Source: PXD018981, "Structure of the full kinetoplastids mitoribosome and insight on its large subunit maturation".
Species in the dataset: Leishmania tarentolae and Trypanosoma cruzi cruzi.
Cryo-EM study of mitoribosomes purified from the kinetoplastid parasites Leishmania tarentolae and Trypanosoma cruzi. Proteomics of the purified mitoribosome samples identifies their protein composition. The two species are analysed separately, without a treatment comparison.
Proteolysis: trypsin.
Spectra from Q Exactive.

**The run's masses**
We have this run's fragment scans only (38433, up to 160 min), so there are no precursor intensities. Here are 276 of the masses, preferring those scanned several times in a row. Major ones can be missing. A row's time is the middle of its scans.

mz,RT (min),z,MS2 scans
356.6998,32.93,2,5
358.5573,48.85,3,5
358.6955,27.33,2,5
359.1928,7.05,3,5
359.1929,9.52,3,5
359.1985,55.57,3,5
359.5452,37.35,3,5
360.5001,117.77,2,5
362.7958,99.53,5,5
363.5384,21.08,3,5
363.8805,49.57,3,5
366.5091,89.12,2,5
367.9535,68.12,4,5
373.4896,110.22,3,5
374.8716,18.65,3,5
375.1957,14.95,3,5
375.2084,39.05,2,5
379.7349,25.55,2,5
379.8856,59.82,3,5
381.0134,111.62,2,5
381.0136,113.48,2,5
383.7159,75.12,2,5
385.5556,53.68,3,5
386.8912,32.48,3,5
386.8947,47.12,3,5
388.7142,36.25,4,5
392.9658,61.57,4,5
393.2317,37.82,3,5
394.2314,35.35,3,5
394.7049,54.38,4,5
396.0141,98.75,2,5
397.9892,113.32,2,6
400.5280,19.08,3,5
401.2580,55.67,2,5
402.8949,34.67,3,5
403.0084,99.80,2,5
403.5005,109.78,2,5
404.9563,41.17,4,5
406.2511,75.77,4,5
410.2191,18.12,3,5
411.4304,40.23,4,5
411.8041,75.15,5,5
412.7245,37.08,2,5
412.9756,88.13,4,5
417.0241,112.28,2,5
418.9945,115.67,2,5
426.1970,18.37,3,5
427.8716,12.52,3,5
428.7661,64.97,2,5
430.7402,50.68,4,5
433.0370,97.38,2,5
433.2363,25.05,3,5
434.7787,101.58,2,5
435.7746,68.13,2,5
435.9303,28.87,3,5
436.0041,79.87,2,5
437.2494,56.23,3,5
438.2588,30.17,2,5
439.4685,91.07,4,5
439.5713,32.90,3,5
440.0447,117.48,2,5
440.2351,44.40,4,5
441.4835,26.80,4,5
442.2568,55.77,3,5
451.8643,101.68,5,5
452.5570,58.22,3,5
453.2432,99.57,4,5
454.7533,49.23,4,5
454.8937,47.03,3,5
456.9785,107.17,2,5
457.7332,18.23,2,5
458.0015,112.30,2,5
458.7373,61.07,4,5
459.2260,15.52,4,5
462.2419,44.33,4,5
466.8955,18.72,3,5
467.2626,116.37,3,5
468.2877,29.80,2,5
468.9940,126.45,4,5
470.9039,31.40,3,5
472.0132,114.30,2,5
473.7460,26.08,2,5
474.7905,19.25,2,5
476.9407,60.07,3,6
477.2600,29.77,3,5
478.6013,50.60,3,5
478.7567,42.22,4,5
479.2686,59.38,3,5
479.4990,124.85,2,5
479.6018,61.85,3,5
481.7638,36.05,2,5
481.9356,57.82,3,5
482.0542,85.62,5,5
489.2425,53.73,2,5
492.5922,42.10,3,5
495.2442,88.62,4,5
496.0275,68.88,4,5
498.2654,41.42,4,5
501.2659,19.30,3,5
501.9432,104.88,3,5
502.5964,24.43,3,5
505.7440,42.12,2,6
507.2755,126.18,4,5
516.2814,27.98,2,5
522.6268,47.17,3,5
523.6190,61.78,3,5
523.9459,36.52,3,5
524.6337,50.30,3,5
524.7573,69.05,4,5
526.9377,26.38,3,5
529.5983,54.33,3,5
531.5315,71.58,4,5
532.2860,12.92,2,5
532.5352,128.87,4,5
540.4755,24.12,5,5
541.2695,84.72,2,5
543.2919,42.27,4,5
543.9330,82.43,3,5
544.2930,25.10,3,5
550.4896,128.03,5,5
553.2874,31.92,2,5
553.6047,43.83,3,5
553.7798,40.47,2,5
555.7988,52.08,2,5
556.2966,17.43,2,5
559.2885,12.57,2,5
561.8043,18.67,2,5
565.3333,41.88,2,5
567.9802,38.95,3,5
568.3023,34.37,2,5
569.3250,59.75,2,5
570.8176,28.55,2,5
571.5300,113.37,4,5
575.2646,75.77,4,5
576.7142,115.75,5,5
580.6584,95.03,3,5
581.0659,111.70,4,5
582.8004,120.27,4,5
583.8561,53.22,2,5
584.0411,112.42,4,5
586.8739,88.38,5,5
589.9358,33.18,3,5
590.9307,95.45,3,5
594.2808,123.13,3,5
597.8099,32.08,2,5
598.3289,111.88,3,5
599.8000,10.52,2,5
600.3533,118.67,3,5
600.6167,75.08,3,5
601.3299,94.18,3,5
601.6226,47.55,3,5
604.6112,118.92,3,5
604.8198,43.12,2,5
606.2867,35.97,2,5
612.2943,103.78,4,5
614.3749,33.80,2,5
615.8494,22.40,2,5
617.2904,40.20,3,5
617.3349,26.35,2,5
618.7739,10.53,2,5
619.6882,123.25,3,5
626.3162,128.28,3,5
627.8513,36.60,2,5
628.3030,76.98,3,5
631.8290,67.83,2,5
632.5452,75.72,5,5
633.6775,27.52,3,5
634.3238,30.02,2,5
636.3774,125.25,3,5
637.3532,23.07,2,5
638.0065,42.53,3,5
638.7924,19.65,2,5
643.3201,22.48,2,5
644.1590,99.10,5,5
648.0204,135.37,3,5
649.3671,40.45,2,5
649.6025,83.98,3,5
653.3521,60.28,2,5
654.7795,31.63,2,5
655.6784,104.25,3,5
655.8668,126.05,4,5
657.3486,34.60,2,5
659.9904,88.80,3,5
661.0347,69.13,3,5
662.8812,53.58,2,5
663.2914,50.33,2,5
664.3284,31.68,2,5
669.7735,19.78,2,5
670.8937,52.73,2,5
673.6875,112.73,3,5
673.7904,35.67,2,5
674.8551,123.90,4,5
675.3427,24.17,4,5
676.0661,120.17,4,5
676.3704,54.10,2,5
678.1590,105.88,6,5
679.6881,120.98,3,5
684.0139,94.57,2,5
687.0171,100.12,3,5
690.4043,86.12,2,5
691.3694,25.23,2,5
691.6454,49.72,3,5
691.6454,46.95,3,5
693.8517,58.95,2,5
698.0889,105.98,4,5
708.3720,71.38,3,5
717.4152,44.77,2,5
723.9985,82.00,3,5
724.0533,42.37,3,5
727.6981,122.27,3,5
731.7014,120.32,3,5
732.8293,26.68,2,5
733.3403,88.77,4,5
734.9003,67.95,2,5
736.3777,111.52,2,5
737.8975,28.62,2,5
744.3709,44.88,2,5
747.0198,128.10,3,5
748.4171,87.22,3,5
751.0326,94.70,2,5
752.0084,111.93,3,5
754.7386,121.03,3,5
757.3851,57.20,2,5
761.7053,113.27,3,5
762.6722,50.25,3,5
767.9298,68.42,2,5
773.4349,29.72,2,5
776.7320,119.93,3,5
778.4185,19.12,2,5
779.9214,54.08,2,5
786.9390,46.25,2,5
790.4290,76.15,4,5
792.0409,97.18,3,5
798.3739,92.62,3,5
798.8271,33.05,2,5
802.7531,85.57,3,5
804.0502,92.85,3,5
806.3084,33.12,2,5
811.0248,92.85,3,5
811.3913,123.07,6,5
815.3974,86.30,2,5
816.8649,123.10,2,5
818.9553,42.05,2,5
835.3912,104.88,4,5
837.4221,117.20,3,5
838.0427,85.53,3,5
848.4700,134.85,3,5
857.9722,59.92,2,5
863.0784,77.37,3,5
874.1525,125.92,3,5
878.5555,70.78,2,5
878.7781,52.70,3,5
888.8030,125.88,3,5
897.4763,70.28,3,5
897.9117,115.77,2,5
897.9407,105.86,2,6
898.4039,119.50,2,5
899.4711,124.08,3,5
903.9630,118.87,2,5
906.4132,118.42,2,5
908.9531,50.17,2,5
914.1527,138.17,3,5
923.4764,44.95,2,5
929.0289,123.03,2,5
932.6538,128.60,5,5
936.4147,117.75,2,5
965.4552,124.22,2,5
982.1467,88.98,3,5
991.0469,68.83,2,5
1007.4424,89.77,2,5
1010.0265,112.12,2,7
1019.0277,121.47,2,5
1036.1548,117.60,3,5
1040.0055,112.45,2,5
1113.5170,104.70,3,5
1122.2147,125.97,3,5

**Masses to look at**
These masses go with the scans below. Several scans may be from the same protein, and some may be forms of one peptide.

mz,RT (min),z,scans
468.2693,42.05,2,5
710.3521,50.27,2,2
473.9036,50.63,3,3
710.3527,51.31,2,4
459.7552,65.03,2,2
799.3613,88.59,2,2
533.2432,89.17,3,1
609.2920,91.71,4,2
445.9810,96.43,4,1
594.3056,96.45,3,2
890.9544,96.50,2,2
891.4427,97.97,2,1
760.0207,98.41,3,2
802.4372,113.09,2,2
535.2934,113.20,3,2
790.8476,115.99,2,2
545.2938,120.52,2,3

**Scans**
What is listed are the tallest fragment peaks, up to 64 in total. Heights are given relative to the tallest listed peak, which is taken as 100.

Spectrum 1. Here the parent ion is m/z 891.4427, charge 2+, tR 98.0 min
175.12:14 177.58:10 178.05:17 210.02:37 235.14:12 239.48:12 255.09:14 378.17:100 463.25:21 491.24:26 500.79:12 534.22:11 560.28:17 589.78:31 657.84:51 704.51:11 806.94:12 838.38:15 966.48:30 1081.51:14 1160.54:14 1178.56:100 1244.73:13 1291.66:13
Labelled peaks:
175.12 y_1
838.38 y_6
966.48 y_7
1081.51 y_8
1178.56 y_9
589.78 y_9²⁺
378.17 b_3
491.24 b_4
1160.54 y_9-H2O
235.14 a_2
Peptide call: VYDIIPN[+0.9840]KYDTFHR
ID confidence: 98%
Not ruled out: none
Source protein: NIPSNAP domain-containing protein (C3747_85g204, A0A2V2WKI6, Trypanosoma cruzi)

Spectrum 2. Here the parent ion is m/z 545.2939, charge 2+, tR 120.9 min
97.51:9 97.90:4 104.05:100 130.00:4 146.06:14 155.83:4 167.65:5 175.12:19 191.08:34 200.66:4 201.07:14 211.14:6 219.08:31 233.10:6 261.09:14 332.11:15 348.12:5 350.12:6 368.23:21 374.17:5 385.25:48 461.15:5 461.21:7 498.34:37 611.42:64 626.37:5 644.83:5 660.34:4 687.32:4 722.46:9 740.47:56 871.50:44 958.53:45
Labelled peaks:
175.12 y_1
385.25 y_3
498.34 y_4
611.42 y_5
740.47 y_6
871.50 y_7
958.53 y_8
219.08 b_2
350.12 b_3
368.23 y_3-NH3
722.46 y_6-H2O
201.07 b_2-H2O
332.11 b_3-H2O
461.15 b_4-H2O
687.32 b_6-H2O
191.08 a_2
211.14 LP internal
233.10 ME-CO internal
261.09 ME internal
348.12 SME internal
374.17 MEL internal
104.05 immonium M
Peptide call: MSMELLPLR
ID confidence: 99%
Not ruled out: none
Source protein: NIPSNAP domain-containing protein (C3747_85g204, A0A2V2WKI6, Trypanosoma cruzi)

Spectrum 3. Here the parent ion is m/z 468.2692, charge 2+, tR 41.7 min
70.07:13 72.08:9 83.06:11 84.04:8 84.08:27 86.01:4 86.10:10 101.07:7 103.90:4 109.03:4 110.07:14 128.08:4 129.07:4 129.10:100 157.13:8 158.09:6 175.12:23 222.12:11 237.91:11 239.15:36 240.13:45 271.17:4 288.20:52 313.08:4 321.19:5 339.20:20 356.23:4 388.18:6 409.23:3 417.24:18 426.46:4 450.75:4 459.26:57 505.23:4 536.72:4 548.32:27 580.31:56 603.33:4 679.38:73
Labelled peaks:
175.12 y_1
288.20 y_2
417.24 y_3
580.31 y_4
679.38 y_5
356.23 b_3
158.09 y_1-NH3
271.17 y_2-NH3
239.15 b_2-H2O
240.13 b_2-NH3
339.20 b_3-NH3
101.07 a_1
459.26 prec-H2O²⁺
72.08 immonium V
84.04 immonium E-H2O
84.08 immonium K-NH3
86.10 immonium L/I
Peptide call: QKVYELR
ID confidence: 99%
Not ruled out: none
Source protein: NIPSNAP domain-containing protein (C3747_85g204, A0A2V2WKI6, Trypanosoma cruzi)

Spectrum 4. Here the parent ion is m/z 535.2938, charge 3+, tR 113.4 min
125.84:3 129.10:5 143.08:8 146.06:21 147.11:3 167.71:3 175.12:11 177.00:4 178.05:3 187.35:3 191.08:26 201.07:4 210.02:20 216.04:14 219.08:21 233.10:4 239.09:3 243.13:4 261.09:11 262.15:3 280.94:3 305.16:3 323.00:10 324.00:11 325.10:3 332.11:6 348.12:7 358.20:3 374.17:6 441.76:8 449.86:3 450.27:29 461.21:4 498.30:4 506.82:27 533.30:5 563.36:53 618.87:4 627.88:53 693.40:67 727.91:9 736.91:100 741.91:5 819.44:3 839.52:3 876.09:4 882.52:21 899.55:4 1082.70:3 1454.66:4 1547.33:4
Relative to scan 2, this peptide measures about 514.29 Da heavier. The peaks in common include scan 2's b_2 and y_1. Shifted by that mass: that scan's y_3 to 899.55 (y_8 here).
Labelled peaks:
175.12 y_1
262.15 y_2
533.30 y_5
899.55 y_8
450.27 y_8²⁺
506.82 y_9²⁺
563.36 y_10²⁺
627.88 y_11²⁺
693.40 y_12²⁺
736.91 y_13²⁺
219.08 b_2
882.52 y_8-NH3
441.76 y_8-NH3²⁺
498.30 y_9-NH3²⁺
618.87 y_11-H2O²⁺
727.91 y_13-H2O²⁺
201.07 b_2-H2O
332.11 b_3-H2O
191.08 a_2
233.10 ME-CO internal
243.13 EL internal
261.09 ME internal
348.12 SME internal
374.17 MEL internal
461.21 SMEL internal
Peptide call: MSMELLPLRTAVSR
ID confidence: 99%
Not ruled out: none
Source protein: NIPSNAP domain-containing protein (C3747_85g204, A0A2V2WKI6, Trypanosoma cruzi)

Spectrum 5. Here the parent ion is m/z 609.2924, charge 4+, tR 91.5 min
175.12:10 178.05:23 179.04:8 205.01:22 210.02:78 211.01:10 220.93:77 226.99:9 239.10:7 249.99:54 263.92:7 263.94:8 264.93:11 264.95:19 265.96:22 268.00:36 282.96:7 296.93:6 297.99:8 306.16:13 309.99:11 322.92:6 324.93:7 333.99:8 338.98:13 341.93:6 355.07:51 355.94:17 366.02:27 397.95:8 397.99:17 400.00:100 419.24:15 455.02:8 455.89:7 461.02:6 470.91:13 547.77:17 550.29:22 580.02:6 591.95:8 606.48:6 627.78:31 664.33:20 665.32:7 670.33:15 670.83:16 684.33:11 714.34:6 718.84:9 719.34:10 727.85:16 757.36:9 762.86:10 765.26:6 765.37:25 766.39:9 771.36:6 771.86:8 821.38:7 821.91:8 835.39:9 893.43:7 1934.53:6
Labelled peaks:
175.12 y_1
306.16 y_2
419.24 y_3
550.29 y_4
664.33 y_5
765.37 y_6
893.43 y_7
547.77 b_8²⁺
627.78 b_9²⁺
684.33 b_10²⁺
727.85 b_11²⁺
771.36 b_12²⁺
835.39 b_13²⁺
718.84 b_11-H2O²⁺
719.34 b_11-NH3²⁺
762.86 b_12-NH3²⁺
771.86 b_12²⁺ iso1
Peptide call: RYTYPRQEC[+57.0215]LSSQTNMLMR
ID confidence: 99%
Not ruled out: none
Source protein: NIPSNAP domain-containing protein (C3747_85g204, A0A2V2WKI6, Trypanosoma cruzi)

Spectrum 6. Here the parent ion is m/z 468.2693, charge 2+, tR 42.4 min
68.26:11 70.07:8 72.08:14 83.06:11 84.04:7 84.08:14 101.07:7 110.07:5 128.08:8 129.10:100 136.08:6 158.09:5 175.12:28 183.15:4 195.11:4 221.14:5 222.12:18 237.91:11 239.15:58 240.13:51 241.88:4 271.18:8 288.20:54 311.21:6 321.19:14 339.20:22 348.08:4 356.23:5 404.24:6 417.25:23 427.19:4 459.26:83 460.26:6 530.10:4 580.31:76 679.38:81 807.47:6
Same precursor as scan 3. Shared peaks include scan 3's b_3, y_1, y_2, y_3, y_4 and y_5.
Labelled peaks:
175.12 y_1
288.20 y_2
417.25 y_3
580.31 y_4
679.38 y_5
807.47 y_6
404.24 y_6²⁺
356.23 b_3
158.09 y_1-NH3
271.18 y_2-NH3
239.15 b_2-H2O
240.13 b_2-NH3
339.20 b_3-NH3
101.07 a_1
459.26 prec-H2O²⁺
72.08 immonium V
84.04 immonium E-H2O
84.08 immonium K-NH3
136.08 immonium Y
Peptide call: QKVYELR
ID confidence: 99%
Not ruled out: none
Source protein: NIPSNAP domain-containing protein (C3747_85g204, A0A2V2WKI6, Trypanosoma cruzi)

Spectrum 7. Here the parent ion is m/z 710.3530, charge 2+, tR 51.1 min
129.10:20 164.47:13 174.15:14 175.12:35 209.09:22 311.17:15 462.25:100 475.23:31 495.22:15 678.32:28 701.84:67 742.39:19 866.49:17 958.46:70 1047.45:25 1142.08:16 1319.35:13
Labelled peaks:
175.12 y_1
462.25 y_3
678.32 y_5
475.23 y_7²⁺
742.39 b_6
958.46 b_8
1047.45 y_8-NH3
701.84 prec-NH3²⁺
Peptide call: NKIDRDTDWTR
ID confidence: 90%
Not ruled out: none
Source protein: NIPSNAP domain-containing protein (C3747_85g204, A0A2V2WKI6, Trypanosoma cruzi)

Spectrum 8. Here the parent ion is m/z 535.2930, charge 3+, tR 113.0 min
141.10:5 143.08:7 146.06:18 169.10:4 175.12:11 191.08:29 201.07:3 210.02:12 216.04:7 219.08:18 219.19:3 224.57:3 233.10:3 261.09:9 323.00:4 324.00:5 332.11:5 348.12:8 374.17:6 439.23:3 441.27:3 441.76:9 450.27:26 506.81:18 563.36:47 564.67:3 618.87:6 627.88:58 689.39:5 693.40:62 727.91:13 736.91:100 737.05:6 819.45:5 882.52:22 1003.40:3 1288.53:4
The same precursor as scan 4 and at about the same time. Shared peaks include scan 4's b_2, y_1, y_8²⁺, y_9²⁺, y_10²⁺, y_11²⁺, y_12²⁺ and y_13²⁺.
Labelled peaks:
175.12 y_1
450.27 y_8²⁺
506.81 y_9²⁺
563.36 y_10²⁺
627.88 y_11²⁺
693.40 y_12²⁺
736.91 y_13²⁺
219.08 b_2
882.52 y_8-NH3
441.27 y_8-H2O²⁺
441.76 y_8-NH3²⁺
618.87 y_11-H2O²⁺
727.91 y_13-H2O²⁺
201.07 b_2-H2O
332.11 b_3-H2O
191.08 a_2
233.10 ME-CO internal
261.09 ME internal
348.12 SME internal
374.17 MEL internal
Peptide call: MSMELLPLRTAVSR
ID confidence: 99%
Not ruled out: none
Source protein: NIPSNAP domain-containing protein (C3747_85g204, A0A2V2WKI6, Trypanosoma cruzi)

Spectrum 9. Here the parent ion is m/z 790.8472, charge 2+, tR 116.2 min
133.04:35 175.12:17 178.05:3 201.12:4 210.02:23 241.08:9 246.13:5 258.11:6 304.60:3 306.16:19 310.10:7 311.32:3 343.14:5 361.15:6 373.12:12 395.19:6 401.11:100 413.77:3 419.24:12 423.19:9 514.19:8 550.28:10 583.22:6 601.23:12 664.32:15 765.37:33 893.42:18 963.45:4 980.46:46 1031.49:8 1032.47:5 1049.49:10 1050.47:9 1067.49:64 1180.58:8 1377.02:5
Against scan 5, the neutral mass is about 853.46 Da lighter. Recurring here: scan 5's y_1, y_2, y_3, y_4, y_5, y_6 and y_7.
Labelled peaks:
175.12 y_1
306.16 y_2
419.24 y_3
550.28 y_4
664.32 y_5
765.37 y_6
893.42 y_7
980.46 y_8
1067.49 y_9
1180.58 y_10
241.08 b_2
401.11 b_3
514.19 b_4
601.23 b_5
1049.49 y_9-H2O
1050.47 y_9-NH3
583.22 b_5-H2O
373.12 a_3
201.12 LS internal
343.14 C[+57.0215]LS-H2O internal
361.15 C[+57.0215]LS internal
133.04 immonium C(cam)
Peptide call: [-17.0265]-QEC[+57.0215]LSSQTNMLMR
ID confidence: 99%
Not ruled out: none
Source protein: NIPSNAP domain-containing protein (C3747_85g204, A0A2V2WKI6, Trypanosoma cruzi)

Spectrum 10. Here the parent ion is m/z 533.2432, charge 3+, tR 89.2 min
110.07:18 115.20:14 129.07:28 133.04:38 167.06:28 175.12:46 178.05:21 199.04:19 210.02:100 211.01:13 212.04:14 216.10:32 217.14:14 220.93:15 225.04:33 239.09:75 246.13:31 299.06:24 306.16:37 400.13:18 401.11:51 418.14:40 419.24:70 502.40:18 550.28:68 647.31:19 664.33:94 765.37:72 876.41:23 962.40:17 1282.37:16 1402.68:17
Compared with scan 9, this peptide measures about 17.03 Da heavier. Recurring here: that scan's y_1, y_2, y_3, y_4, y_5 and y_6. Shifted by that mass: scan 9's b_3 to 418.14.
Labelled peaks:
175.12 y_1
306.16 y_2
419.24 y_3
550.28 y_4
664.33 y_5
765.37 y_6
418.14 b_3
876.41 y_7-NH3
400.13 b_3-H2O
401.11 b_3-NH3
216.10 SQ internal
133.04 immonium C(cam)
Peptide call: QEC[+57.0215]LSSQTNMLMR
ID confidence: 99%
Not ruled out: none
Source protein: NIPSNAP domain-containing protein (C3747_85g204, A0A2V2WKI6, Trypanosoma cruzi)

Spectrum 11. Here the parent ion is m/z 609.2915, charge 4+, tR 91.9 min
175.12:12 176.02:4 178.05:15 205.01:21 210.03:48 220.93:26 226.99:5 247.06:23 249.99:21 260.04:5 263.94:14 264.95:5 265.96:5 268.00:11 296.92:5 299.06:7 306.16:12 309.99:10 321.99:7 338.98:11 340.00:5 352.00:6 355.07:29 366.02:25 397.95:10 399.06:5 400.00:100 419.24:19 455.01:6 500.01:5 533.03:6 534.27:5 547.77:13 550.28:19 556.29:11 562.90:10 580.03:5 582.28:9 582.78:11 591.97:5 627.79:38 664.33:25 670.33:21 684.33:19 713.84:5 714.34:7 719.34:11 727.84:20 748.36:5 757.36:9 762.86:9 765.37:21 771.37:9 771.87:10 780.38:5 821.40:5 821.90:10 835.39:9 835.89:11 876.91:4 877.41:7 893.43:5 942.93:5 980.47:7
The same precursor as scan 5 and at about the same time. Shared peaks include scan 5's b_13²⁺, y_1, y_2, y_3, y_4, y_5, y_6 and y_7.
Labelled peaks:
175.12 y_1
306.16 y_2
419.24 y_3
550.28 y_4
664.33 y_5
765.37 y_6
893.43 y_7
980.47 y_8
877.41 y_14²⁺
547.77 b_8²⁺
627.79 b_9²⁺
684.33 b_10²⁺
727.84 b_11²⁺
771.37 b_12²⁺
835.39 b_13²⁺
942.93 b_15²⁺
582.28 y_10-NH3²⁺
762.86 b_12-NH3²⁺
876.91 b_14-H2O²⁺
582.78 y_10-NH3²⁺ iso1
771.87 b_12²⁺ iso1
835.89 b_13²⁺ iso1
Peptide call: RYTYPRQEC[+57.0215]LSSQTNMLMR
ID confidence: 99%
Not ruled out: none
Source protein: NIPSNAP domain-containing protein (C3747_85g204, A0A2V2WKI6, Trypanosoma cruzi)

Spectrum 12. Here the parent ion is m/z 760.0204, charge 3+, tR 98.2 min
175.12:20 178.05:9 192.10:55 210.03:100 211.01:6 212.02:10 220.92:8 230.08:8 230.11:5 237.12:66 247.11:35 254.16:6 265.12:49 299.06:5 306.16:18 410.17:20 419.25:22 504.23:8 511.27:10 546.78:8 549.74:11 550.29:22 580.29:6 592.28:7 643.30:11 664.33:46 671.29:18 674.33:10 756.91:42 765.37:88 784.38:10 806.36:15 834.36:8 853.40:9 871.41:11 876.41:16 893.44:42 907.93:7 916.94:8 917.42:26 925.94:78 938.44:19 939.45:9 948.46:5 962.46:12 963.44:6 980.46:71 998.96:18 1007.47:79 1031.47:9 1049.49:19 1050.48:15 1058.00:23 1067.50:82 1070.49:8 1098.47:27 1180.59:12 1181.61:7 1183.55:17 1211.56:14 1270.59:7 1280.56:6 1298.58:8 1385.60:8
Compared with scan 11, the neutral mass is about 156.10 Da lighter. The peaks in common include scan 11's y_1, y_2, y_3, y_4, y_5, y_6, y_7 and y_8. Moved by the same mass, divided by the ion's charge: that scan's b_9²⁺ to 549.74 (b_8²⁺ here).
Labelled peaks:
175.12 y_1
306.16 y_2
419.25 y_3
550.29 y_4
664.33 y_5
765.37 y_6
893.44 y_7
980.46 y_8
1067.50 y_9
1180.59 y_10
925.94 y_15²⁺
1007.47 y_16²⁺
1058.00 y_17²⁺
265.12 b_2
938.44 b_7
1098.47 b_8
549.74 b_8²⁺
1211.56 b_9
1298.58 b_10
1385.60 b_11
876.41 y_7-NH3
962.46 y_8-H2O
963.44 y_8-NH3
1049.49 y_9-H2O
1050.48 y_9-NH3
916.94 y_15-H2O²⁺
917.42 y_15-NH3²⁺
998.96 y_16-NH3²⁺
247.11 b_2-H2O
410.17 b_3-H2O
1280.56 b_10-H2O
237.12 a_2
1183.55 a_9
1270.59 a_10
230.11 QT internal
254.16 PR internal
511.27 PRQE internal
671.29 PRQEC[+57.0215] internal
784.38 PRQEC[+57.0215]L internal
Peptide call: YTYPRQEC[+57.0215]LSSQTNMLMR
ID confidence: 99%
Not ruled out: none
Source protein: NIPSNAP domain-containing protein (C3747_85g204, A0A2V2WKI6, Trypanosoma cruzi)

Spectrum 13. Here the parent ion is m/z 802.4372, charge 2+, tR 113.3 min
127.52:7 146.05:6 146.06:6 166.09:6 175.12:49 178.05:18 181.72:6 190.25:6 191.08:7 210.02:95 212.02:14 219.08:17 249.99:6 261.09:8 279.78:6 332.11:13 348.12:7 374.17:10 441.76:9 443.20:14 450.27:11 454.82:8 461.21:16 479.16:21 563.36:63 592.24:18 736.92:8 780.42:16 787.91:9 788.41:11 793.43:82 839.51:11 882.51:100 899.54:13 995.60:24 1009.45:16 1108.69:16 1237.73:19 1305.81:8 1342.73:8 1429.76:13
The same neutral mass as scan 4, at another charge and at about the same time. Shared peaks include scan 4's b_2, y_1, y_8, y_8²⁺, y_10²⁺ and y_13²⁺.
Labelled peaks:
175.12 y_1
899.54 y_8
450.27 y_8²⁺
563.36 y_10²⁺
736.92 y_13²⁺
219.08 b_2
479.16 b_4
592.24 b_5
1342.73 b_12
1429.76 b_13
882.51 y_8-NH3
441.76 y_8-NH3²⁺
995.60 y_9-NH3
1108.69 y_10-NH3
1237.73 y_11-NH3
332.11 b_3-H2O
191.08 a_2
793.43 prec-H2O²⁺
261.09 ME internal
348.12 SME internal
374.17 MEL internal
461.21 SMEL internal
Peptide call: MSMELLPLRTAVSR
ID confidence: 99%
Not ruled out: none
Source protein: NIPSNAP domain-containing protein (C3747_85g204, A0A2V2WKI6, Trypanosoma cruzi)

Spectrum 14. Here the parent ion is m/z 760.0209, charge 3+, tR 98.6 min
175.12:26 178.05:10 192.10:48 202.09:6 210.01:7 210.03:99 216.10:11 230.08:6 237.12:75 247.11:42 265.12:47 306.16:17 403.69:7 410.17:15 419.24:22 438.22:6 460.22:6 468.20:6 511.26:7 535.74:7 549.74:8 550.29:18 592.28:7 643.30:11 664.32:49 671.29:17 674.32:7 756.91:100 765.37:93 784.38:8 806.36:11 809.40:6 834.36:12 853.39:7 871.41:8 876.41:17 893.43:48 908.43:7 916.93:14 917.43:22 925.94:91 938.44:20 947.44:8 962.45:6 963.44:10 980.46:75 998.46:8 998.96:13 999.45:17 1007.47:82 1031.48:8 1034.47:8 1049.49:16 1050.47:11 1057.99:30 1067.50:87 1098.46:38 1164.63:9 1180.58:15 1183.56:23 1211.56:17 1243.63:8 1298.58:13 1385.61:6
The same precursor as scan 12 and at about the same time. Recurring here: scan 12's y_6, y_7, y_8, y_9, y_10, y_15²⁺, y_16²⁺ and y_17²⁺.
Labelled peaks:
175.12 y_1
306.16 y_2
419.24 y_3
664.32 y_5
765.37 y_6
893.43 y_7
980.46 y_8
1067.50 y_9
1180.58 y_10
925.94 y_15²⁺
1007.47 y_16²⁺
1057.99 y_17²⁺
265.12 b_2
809.40 b_6
938.44 b_7
1098.46 b_8
549.74 b_8²⁺
1211.56 b_9
1298.58 b_10
1385.61 b_11
876.41 y_7-NH3
438.22 y_7-H2O²⁺
962.45 y_8-H2O
963.44 y_8-NH3
1049.49 y_9-H2O
1050.47 y_9-NH3
916.93 y_15-H2O²⁺
917.43 y_15-NH3²⁺
998.46 y_16-H2O²⁺
998.96 y_16-NH3²⁺
247.11 b_2-H2O
410.17 b_3-H2O
237.12 a_2
1183.56 a_9
216.10 SQ internal
460.22 TNML internal
511.26 PRQE internal
671.29 PRQEC[+57.0215] internal
784.38 PRQEC[+57.0215]L internal
Peptide call: YTYPRQEC[+57.0215]LSSQTNMLMR
ID confidence: 99%
Not ruled out: none
Source protein: NIPSNAP domain-containing protein (C3747_85g204, A0A2V2WKI6, Trypanosoma cruzi)

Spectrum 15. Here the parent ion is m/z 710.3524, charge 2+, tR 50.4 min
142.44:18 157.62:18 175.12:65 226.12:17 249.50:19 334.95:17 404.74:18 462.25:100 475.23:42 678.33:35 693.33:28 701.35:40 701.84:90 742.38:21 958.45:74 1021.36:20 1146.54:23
Same precursor as scan 7. Recurring here: that scan's b_6, b_8, y_1, y_3, y_5 and y_7²⁺.
Labelled peaks:
175.12 y_1
462.25 y_3
678.33 y_5
475.23 y_7²⁺
742.38 b_6
958.45 b_8
226.12 b_2-NH3
701.35 prec-H2O²⁺
701.84 prec-NH3²⁺
Peptide call: NKIDRDTDWTR
ID confidence: 90%
Not ruled out: none
Source protein: NIPSNAP domain-containing protein (C3747_85g204, A0A2V2WKI6, Trypanosoma cruzi)

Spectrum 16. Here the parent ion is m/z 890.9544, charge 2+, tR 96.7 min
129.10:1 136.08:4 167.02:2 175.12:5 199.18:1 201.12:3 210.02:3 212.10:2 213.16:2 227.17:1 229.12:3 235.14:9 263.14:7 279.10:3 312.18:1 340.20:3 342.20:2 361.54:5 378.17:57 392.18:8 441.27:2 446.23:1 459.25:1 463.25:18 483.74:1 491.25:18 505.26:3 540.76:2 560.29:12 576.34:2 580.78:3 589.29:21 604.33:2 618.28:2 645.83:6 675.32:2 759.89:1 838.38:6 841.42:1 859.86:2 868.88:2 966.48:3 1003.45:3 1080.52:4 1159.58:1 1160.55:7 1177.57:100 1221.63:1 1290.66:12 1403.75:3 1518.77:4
Compared with scan 1, this peptide measures about 0.98 Da lighter. The peaks in common include scan 1's b_3, b_4, y_1, y_6 and y_7. Shifted by that mass, divided by the ion's charge: that scan's y_8 to 1080.52, y_9 to 1177.57, y_9²⁺ to 589.29.
Labelled peaks:
175.12 y_1
312.18 y_2
459.25 y_3
560.29 y_4
675.32 y_5
838.38 y_6
966.48 y_7
483.74 y_7²⁺
1080.52 y_8
540.76 y_8²⁺
1177.57 y_9
589.29 y_9²⁺
1290.66 y_10
645.83 y_10²⁺
1403.75 y_11
1518.77 y_12
759.89 y_12²⁺
841.42 y_13²⁺
263.14 b_2
378.17 b_3
491.25 b_4
604.33 b_5
1160.55 y_9-NH3
580.78 y_9-NH3²⁺
235.14 a_2
463.25 a_4
576.34 a_5
199.18 II-CO internal
201.12 DI-CO internal
212.10 PN internal
227.17 II internal
229.12 DI internal
279.10 YD internal
340.20 PNK internal
342.20 DII internal
392.18 YDI internal
505.26 YDII internal
618.28 PNKYD internal
136.08 immonium Y
Peptide call: VYDIIPNKYDTFHR
ID confidence: 99%
Not ruled out: none
Source protein: NIPSNAP domain-containing protein (C3747_85g204, A0A2V2WKI6, Trypanosoma cruzi)

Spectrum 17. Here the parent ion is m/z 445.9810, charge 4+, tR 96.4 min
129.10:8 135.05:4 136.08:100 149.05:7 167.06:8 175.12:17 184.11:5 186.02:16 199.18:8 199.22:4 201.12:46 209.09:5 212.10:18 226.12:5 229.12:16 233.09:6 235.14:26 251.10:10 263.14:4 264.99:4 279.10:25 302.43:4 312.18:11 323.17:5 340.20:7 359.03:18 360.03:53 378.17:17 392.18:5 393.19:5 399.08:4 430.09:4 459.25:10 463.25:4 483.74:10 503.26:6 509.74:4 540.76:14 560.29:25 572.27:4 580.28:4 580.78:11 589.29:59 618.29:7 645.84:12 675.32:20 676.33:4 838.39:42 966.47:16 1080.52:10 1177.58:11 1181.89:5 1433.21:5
Same neutral mass as scan 16, at another charge and at about the same time. Recurring here: that scan's y_6, y_7, y_7²⁺, y_8, y_8²⁺, y_9, y_9²⁺ and y_10²⁺.
Labelled peaks:
175.12 y_1
312.18 y_2
459.25 y_3
560.29 y_4
675.32 y_5
838.39 y_6
966.47 y_7
483.74 y_7²⁺
1080.52 y_8
540.76 y_8²⁺
1177.58 y_9
589.29 y_9²⁺
393.19 y_9³⁺
645.84 y_10²⁺
263.14 b_2
378.17 b_3
580.28 y_9-H2O²⁺
580.78 y_9-NH3²⁺
463.25 b_8-H2O²⁺
235.14 a_2
184.11 PN-CO internal
201.12 DI-CO internal
212.10 PN internal
229.12 DI internal
251.10 YD-CO internal
279.10 YD internal
340.20 PNK internal
392.18 YDI internal
503.26 PNKY internal
618.29 PNKYD internal
136.08 immonium Y
Peptide call: VYDIIPNKYDTFHR
ID confidence: 99%
Not ruled out: none
Source protein: NIPSNAP domain-containing protein (C3747_85g204, A0A2V2WKI6, Trypanosoma cruzi)

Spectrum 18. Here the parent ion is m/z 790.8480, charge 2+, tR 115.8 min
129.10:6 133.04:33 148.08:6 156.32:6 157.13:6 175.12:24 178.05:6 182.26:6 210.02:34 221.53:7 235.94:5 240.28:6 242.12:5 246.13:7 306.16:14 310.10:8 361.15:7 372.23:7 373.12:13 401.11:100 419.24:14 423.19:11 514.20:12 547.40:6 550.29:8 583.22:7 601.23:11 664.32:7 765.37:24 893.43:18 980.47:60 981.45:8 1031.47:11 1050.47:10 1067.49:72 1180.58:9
Same precursor as scan 9 and at about the same time. Recurring here: that scan's y_2, y_3, y_5, y_6, y_7, y_8, y_9 and y_10.
Labelled peaks:
175.12 y_1
306.16 y_2
419.24 y_3
664.32 y_5
765.37 y_6
893.43 y_7
980.47 y_8
1067.49 y_9
1180.58 y_10
401.11 b_3
514.20 b_4
601.23 b_5
1050.47 y_9-NH3
373.12 a_3
361.15 C[+57.0215]LS internal
133.04 immonium C(cam)
Peptide call: [-17.0265]-QEC[+57.0215]LSSQTNMLMR
ID confidence: 99%
Not ruled out: none
Source protein: NIPSNAP domain-containing protein (C3747_85g204, A0A2V2WKI6, Trypanosoma cruzi)

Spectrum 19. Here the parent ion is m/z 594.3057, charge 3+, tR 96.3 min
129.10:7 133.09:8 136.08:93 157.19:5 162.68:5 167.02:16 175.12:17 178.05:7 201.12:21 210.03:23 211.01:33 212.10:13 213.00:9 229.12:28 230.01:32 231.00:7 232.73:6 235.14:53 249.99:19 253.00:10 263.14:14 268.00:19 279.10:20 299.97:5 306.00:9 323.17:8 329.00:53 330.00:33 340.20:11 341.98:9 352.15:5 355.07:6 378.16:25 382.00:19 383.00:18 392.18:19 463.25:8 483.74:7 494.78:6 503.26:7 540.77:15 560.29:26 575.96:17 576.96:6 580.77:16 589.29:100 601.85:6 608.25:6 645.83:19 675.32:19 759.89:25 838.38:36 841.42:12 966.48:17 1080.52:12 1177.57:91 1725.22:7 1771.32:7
Same neutral mass as scan 17, in a different charge state and at about the same time. The peaks in common include scan 17's y_6, y_7, y_7²⁺, y_8, y_8²⁺, y_9, y_9²⁺ and y_10²⁺.
Labelled peaks:
175.12 y_1
560.29 y_4
675.32 y_5
838.38 y_6
966.48 y_7
483.74 y_7²⁺
1080.52 y_8
540.77 y_8²⁺
1177.57 y_9
589.29 y_9²⁺
645.83 y_10²⁺
759.89 y_12²⁺
841.42 y_13²⁺
263.14 b_2
378.16 b_3
580.77 y_9-NH3²⁺
235.14 a_2
201.12 DI-CO internal
212.10 PN internal
229.12 DI internal
279.10 YD internal
340.20 PNK internal
392.18 YDI internal
503.26 PNKY internal
136.08 immonium Y
Peptide call: VYDIIPNKYDTFHR
ID confidence: 99%
Not ruled out: none
Source protein: NIPSNAP domain-containing protein (C3747_85g204, A0A2V2WKI6, Trypanosoma cruzi)

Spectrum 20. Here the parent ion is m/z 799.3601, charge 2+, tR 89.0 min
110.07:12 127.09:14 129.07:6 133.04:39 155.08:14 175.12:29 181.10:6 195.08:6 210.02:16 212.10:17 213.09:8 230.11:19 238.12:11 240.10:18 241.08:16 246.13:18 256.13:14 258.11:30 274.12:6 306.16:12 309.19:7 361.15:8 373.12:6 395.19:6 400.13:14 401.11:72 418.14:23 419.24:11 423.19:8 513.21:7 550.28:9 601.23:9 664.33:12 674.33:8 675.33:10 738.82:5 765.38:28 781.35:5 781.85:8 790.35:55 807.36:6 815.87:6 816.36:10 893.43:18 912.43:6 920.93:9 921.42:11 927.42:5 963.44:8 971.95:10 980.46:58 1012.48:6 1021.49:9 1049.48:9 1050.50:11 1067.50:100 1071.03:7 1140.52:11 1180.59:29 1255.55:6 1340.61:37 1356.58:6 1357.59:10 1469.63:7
The same neutral mass as scan 10, at another charge and at about the same time. Recurring here: scan 10's b_3, y_1, y_2, y_3, y_4, y_5 and y_6.
Labelled peaks:
175.12 y_1
306.16 y_2
419.24 y_3
550.28 y_4
664.33 y_5
765.38 y_6
893.43 y_7
980.46 y_8
1067.50 y_9
1180.59 y_10
1340.61 y_11
258.11 b_2
418.14 b_3
963.44 y_8-NH3
1049.48 y_9-H2O
240.10 b_2-H2O
241.08 b_2-NH3
400.13 b_3-H2O
401.11 b_3-NH3
513.21 b_4-H2O
601.23 b_5-NH3
230.11 a_2
790.35 prec-H2O²⁺
246.13 C[+57.0215]L-CO internal
274.12 C[+57.0215]L internal
361.15 C[+57.0215]LS internal
133.04 immonium C(cam)
Peptide call: QEC[+57.0215]LSSQTNMLMR
ID confidence: 99%
Not ruled out: none
Source protein: NIPSNAP domain-containing protein (C3747_85g204, A0A2V2WKI6, Trypanosoma cruzi)

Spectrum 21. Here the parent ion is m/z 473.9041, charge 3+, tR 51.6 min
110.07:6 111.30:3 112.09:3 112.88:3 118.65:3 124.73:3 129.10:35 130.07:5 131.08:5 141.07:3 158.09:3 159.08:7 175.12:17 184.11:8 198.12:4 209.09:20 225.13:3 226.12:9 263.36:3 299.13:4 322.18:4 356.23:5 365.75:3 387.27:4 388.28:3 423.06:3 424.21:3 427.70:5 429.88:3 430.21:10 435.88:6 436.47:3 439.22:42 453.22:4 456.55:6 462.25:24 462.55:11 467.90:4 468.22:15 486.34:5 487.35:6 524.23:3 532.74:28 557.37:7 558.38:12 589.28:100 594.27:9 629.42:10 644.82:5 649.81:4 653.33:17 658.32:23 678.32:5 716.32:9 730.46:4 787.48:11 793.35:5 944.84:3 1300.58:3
Same neutral mass as scan 15, in a different charge state. The peaks in common include scan 15's y_1, y_3 and y_5.
Labelled peaks:
175.12 y_1
462.25 y_3
678.32 y_5
793.35 y_6
532.74 y_8²⁺
589.28 y_9²⁺
653.33 y_10²⁺
356.23 b_3
158.09 y_1-NH3
644.82 y_10-NH3²⁺
225.13 b_2-H2O
226.12 b_2-NH3
467.90 prec-H2O³⁺
468.22 prec-NH3³⁺
112.09 immonium R-NH3
Peptide call: NKIDRDTDWTR
ID confidence: 99%
Not ruled out: none
Source protein: NIPSNAP domain-containing protein (C3747_85g204, A0A2V2WKI6, Trypanosoma cruzi)

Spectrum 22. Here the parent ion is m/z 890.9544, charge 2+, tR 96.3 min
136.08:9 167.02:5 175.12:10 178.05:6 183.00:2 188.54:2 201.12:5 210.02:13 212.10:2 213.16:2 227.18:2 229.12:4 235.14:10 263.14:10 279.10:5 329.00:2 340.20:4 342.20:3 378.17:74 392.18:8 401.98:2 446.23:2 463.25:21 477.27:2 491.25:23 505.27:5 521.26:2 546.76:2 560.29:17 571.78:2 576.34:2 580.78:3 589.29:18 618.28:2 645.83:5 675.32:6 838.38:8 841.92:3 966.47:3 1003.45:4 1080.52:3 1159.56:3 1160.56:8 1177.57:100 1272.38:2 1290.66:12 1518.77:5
Same precursor as scan 16 and at about the same time. Recurring here: that scan's y_6, y_7, y_8, y_9, y_9²⁺, y_10, y_10²⁺ and y_12.
Labelled peaks:
175.12 y_1
560.29 y_4
675.32 y_5
838.38 y_6
966.47 y_7
1080.52 y_8
1177.57 y_9
589.29 y_9²⁺
1290.66 y_10
645.83 y_10²⁺
1518.77 y_12
263.14 b_2
378.17 b_3
491.25 b_4
1159.56 y_9-H2O
580.78 y_9-NH3²⁺
463.25 b_8-H2O²⁺
235.14 a_2
201.12 DI-CO internal
212.10 PN internal
227.18 II internal
229.12 DI internal
279.10 YD internal
340.20 PNK internal
342.20 DII internal
392.18 YDI internal
505.27 YDII internal
618.28 PNKYD internal
136.08 immonium Y
Peptide call: VYDIIPNKYDTFHR
ID confidence: 99%
Not ruled out: none
Source protein: NIPSNAP domain-containing protein (C3747_85g204, A0A2V2WKI6, Trypanosoma cruzi)

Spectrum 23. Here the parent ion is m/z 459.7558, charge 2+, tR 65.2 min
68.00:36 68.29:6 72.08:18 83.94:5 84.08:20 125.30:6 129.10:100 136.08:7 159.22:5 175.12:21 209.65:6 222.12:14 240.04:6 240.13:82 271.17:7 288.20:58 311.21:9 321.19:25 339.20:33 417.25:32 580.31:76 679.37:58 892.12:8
Relative to scan 3, the neutral mass is about 17.03 Da lighter. The peaks in common include scan 3's y_1, y_2, y_3, y_4 and y_5. Moved by the same mass: scan 3's b_3 to 339.20.
Labelled peaks:
175.12 y_1
288.20 y_2
417.25 y_3
580.31 y_4
679.37 y_5
240.13 b_2
339.20 b_3
271.17 y_2-NH3
222.12 b_2-H2O
321.19 b_3-H2O
311.21 a_3
72.08 immonium V
84.08 immonium K-NH3
136.08 immonium Y
Peptide call: [-17.0265]-QKVYELR
ID confidence: 99%
Not ruled out: none
Source protein: NIPSNAP domain-containing protein (C3747_85g204, A0A2V2WKI6, Trypanosoma cruzi)

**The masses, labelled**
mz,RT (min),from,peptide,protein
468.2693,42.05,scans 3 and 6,QKVYELR,NIPSNAP domain-containing protein (A0A2V2WKI6)
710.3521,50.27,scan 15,NKIDRDTDWTR,NIPSNAP domain-containing protein (A0A2V2WKI6)
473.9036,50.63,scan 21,NKIDRDTDWTR,NIPSNAP domain-containing protein (A0A2V2WKI6)
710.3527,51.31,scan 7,NKIDRDTDWTR,NIPSNAP domain-containing protein (A0A2V2WKI6)
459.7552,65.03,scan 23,[-17.0265]-QKVYELR,NIPSNAP domain-containing protein (A0A2V2WKI6)
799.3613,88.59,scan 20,QEC[+57.0215]LSSQTNMLMR,NIPSNAP domain-containing protein (A0A2V2WKI6)
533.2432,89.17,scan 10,QEC[+57.0215]LSSQTNMLMR,NIPSNAP domain-containing protein (A0A2V2WKI6)
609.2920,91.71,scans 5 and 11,RYTYPRQEC[+57.0215]LSSQTNMLMR,NIPSNAP domain-containing protein (A0A2V2WKI6)
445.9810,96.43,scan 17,VYDIIPNKYDTFHR,NIPSNAP domain-containing protein (A0A2V2WKI6)
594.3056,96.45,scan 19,VYDIIPNKYDTFHR,NIPSNAP domain-containing protein (A0A2V2WKI6)
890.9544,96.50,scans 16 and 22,VYDIIPNKYDTFHR,NIPSNAP domain-containing protein (A0A2V2WKI6)
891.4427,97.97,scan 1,VYDIIPN[+0.9840]KYDTFHR,NIPSNAP domain-containing protein (A0A2V2WKI6)
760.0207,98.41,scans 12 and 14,YTYPRQEC[+57.0215]LSSQTNMLMR,NIPSNAP domain-containing protein (A0A2V2WKI6)
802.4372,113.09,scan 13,MSMELLPLRTAVSR,NIPSNAP domain-containing protein (A0A2V2WKI6)
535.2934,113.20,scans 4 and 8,MSMELLPLRTAVSR,NIPSNAP domain-containing protein (A0A2V2WKI6)
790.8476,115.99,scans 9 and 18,[-17.0265]-QEC[+57.0215]LSSQTNMLMR,NIPSNAP domain-containing protein (A0A2V2WKI6)
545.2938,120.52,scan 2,MSMELLPLR,NIPSNAP domain-containing protein (A0A2V2WKI6)

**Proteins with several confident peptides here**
- Scans 1, 2, 3, 4, 5, 6, 7, 8, 9, 10, 11, 12, 13, 14, 15, 16, 17, 18, 19, 20, 21, 22 and 23: 8 peptides of NIPSNAP domain-containing protein (C3747_85g204, A0A2V2WKI6, Trypanosoma cruzi). These scans cover residues 14-48 and 80-109 of its 198 residues.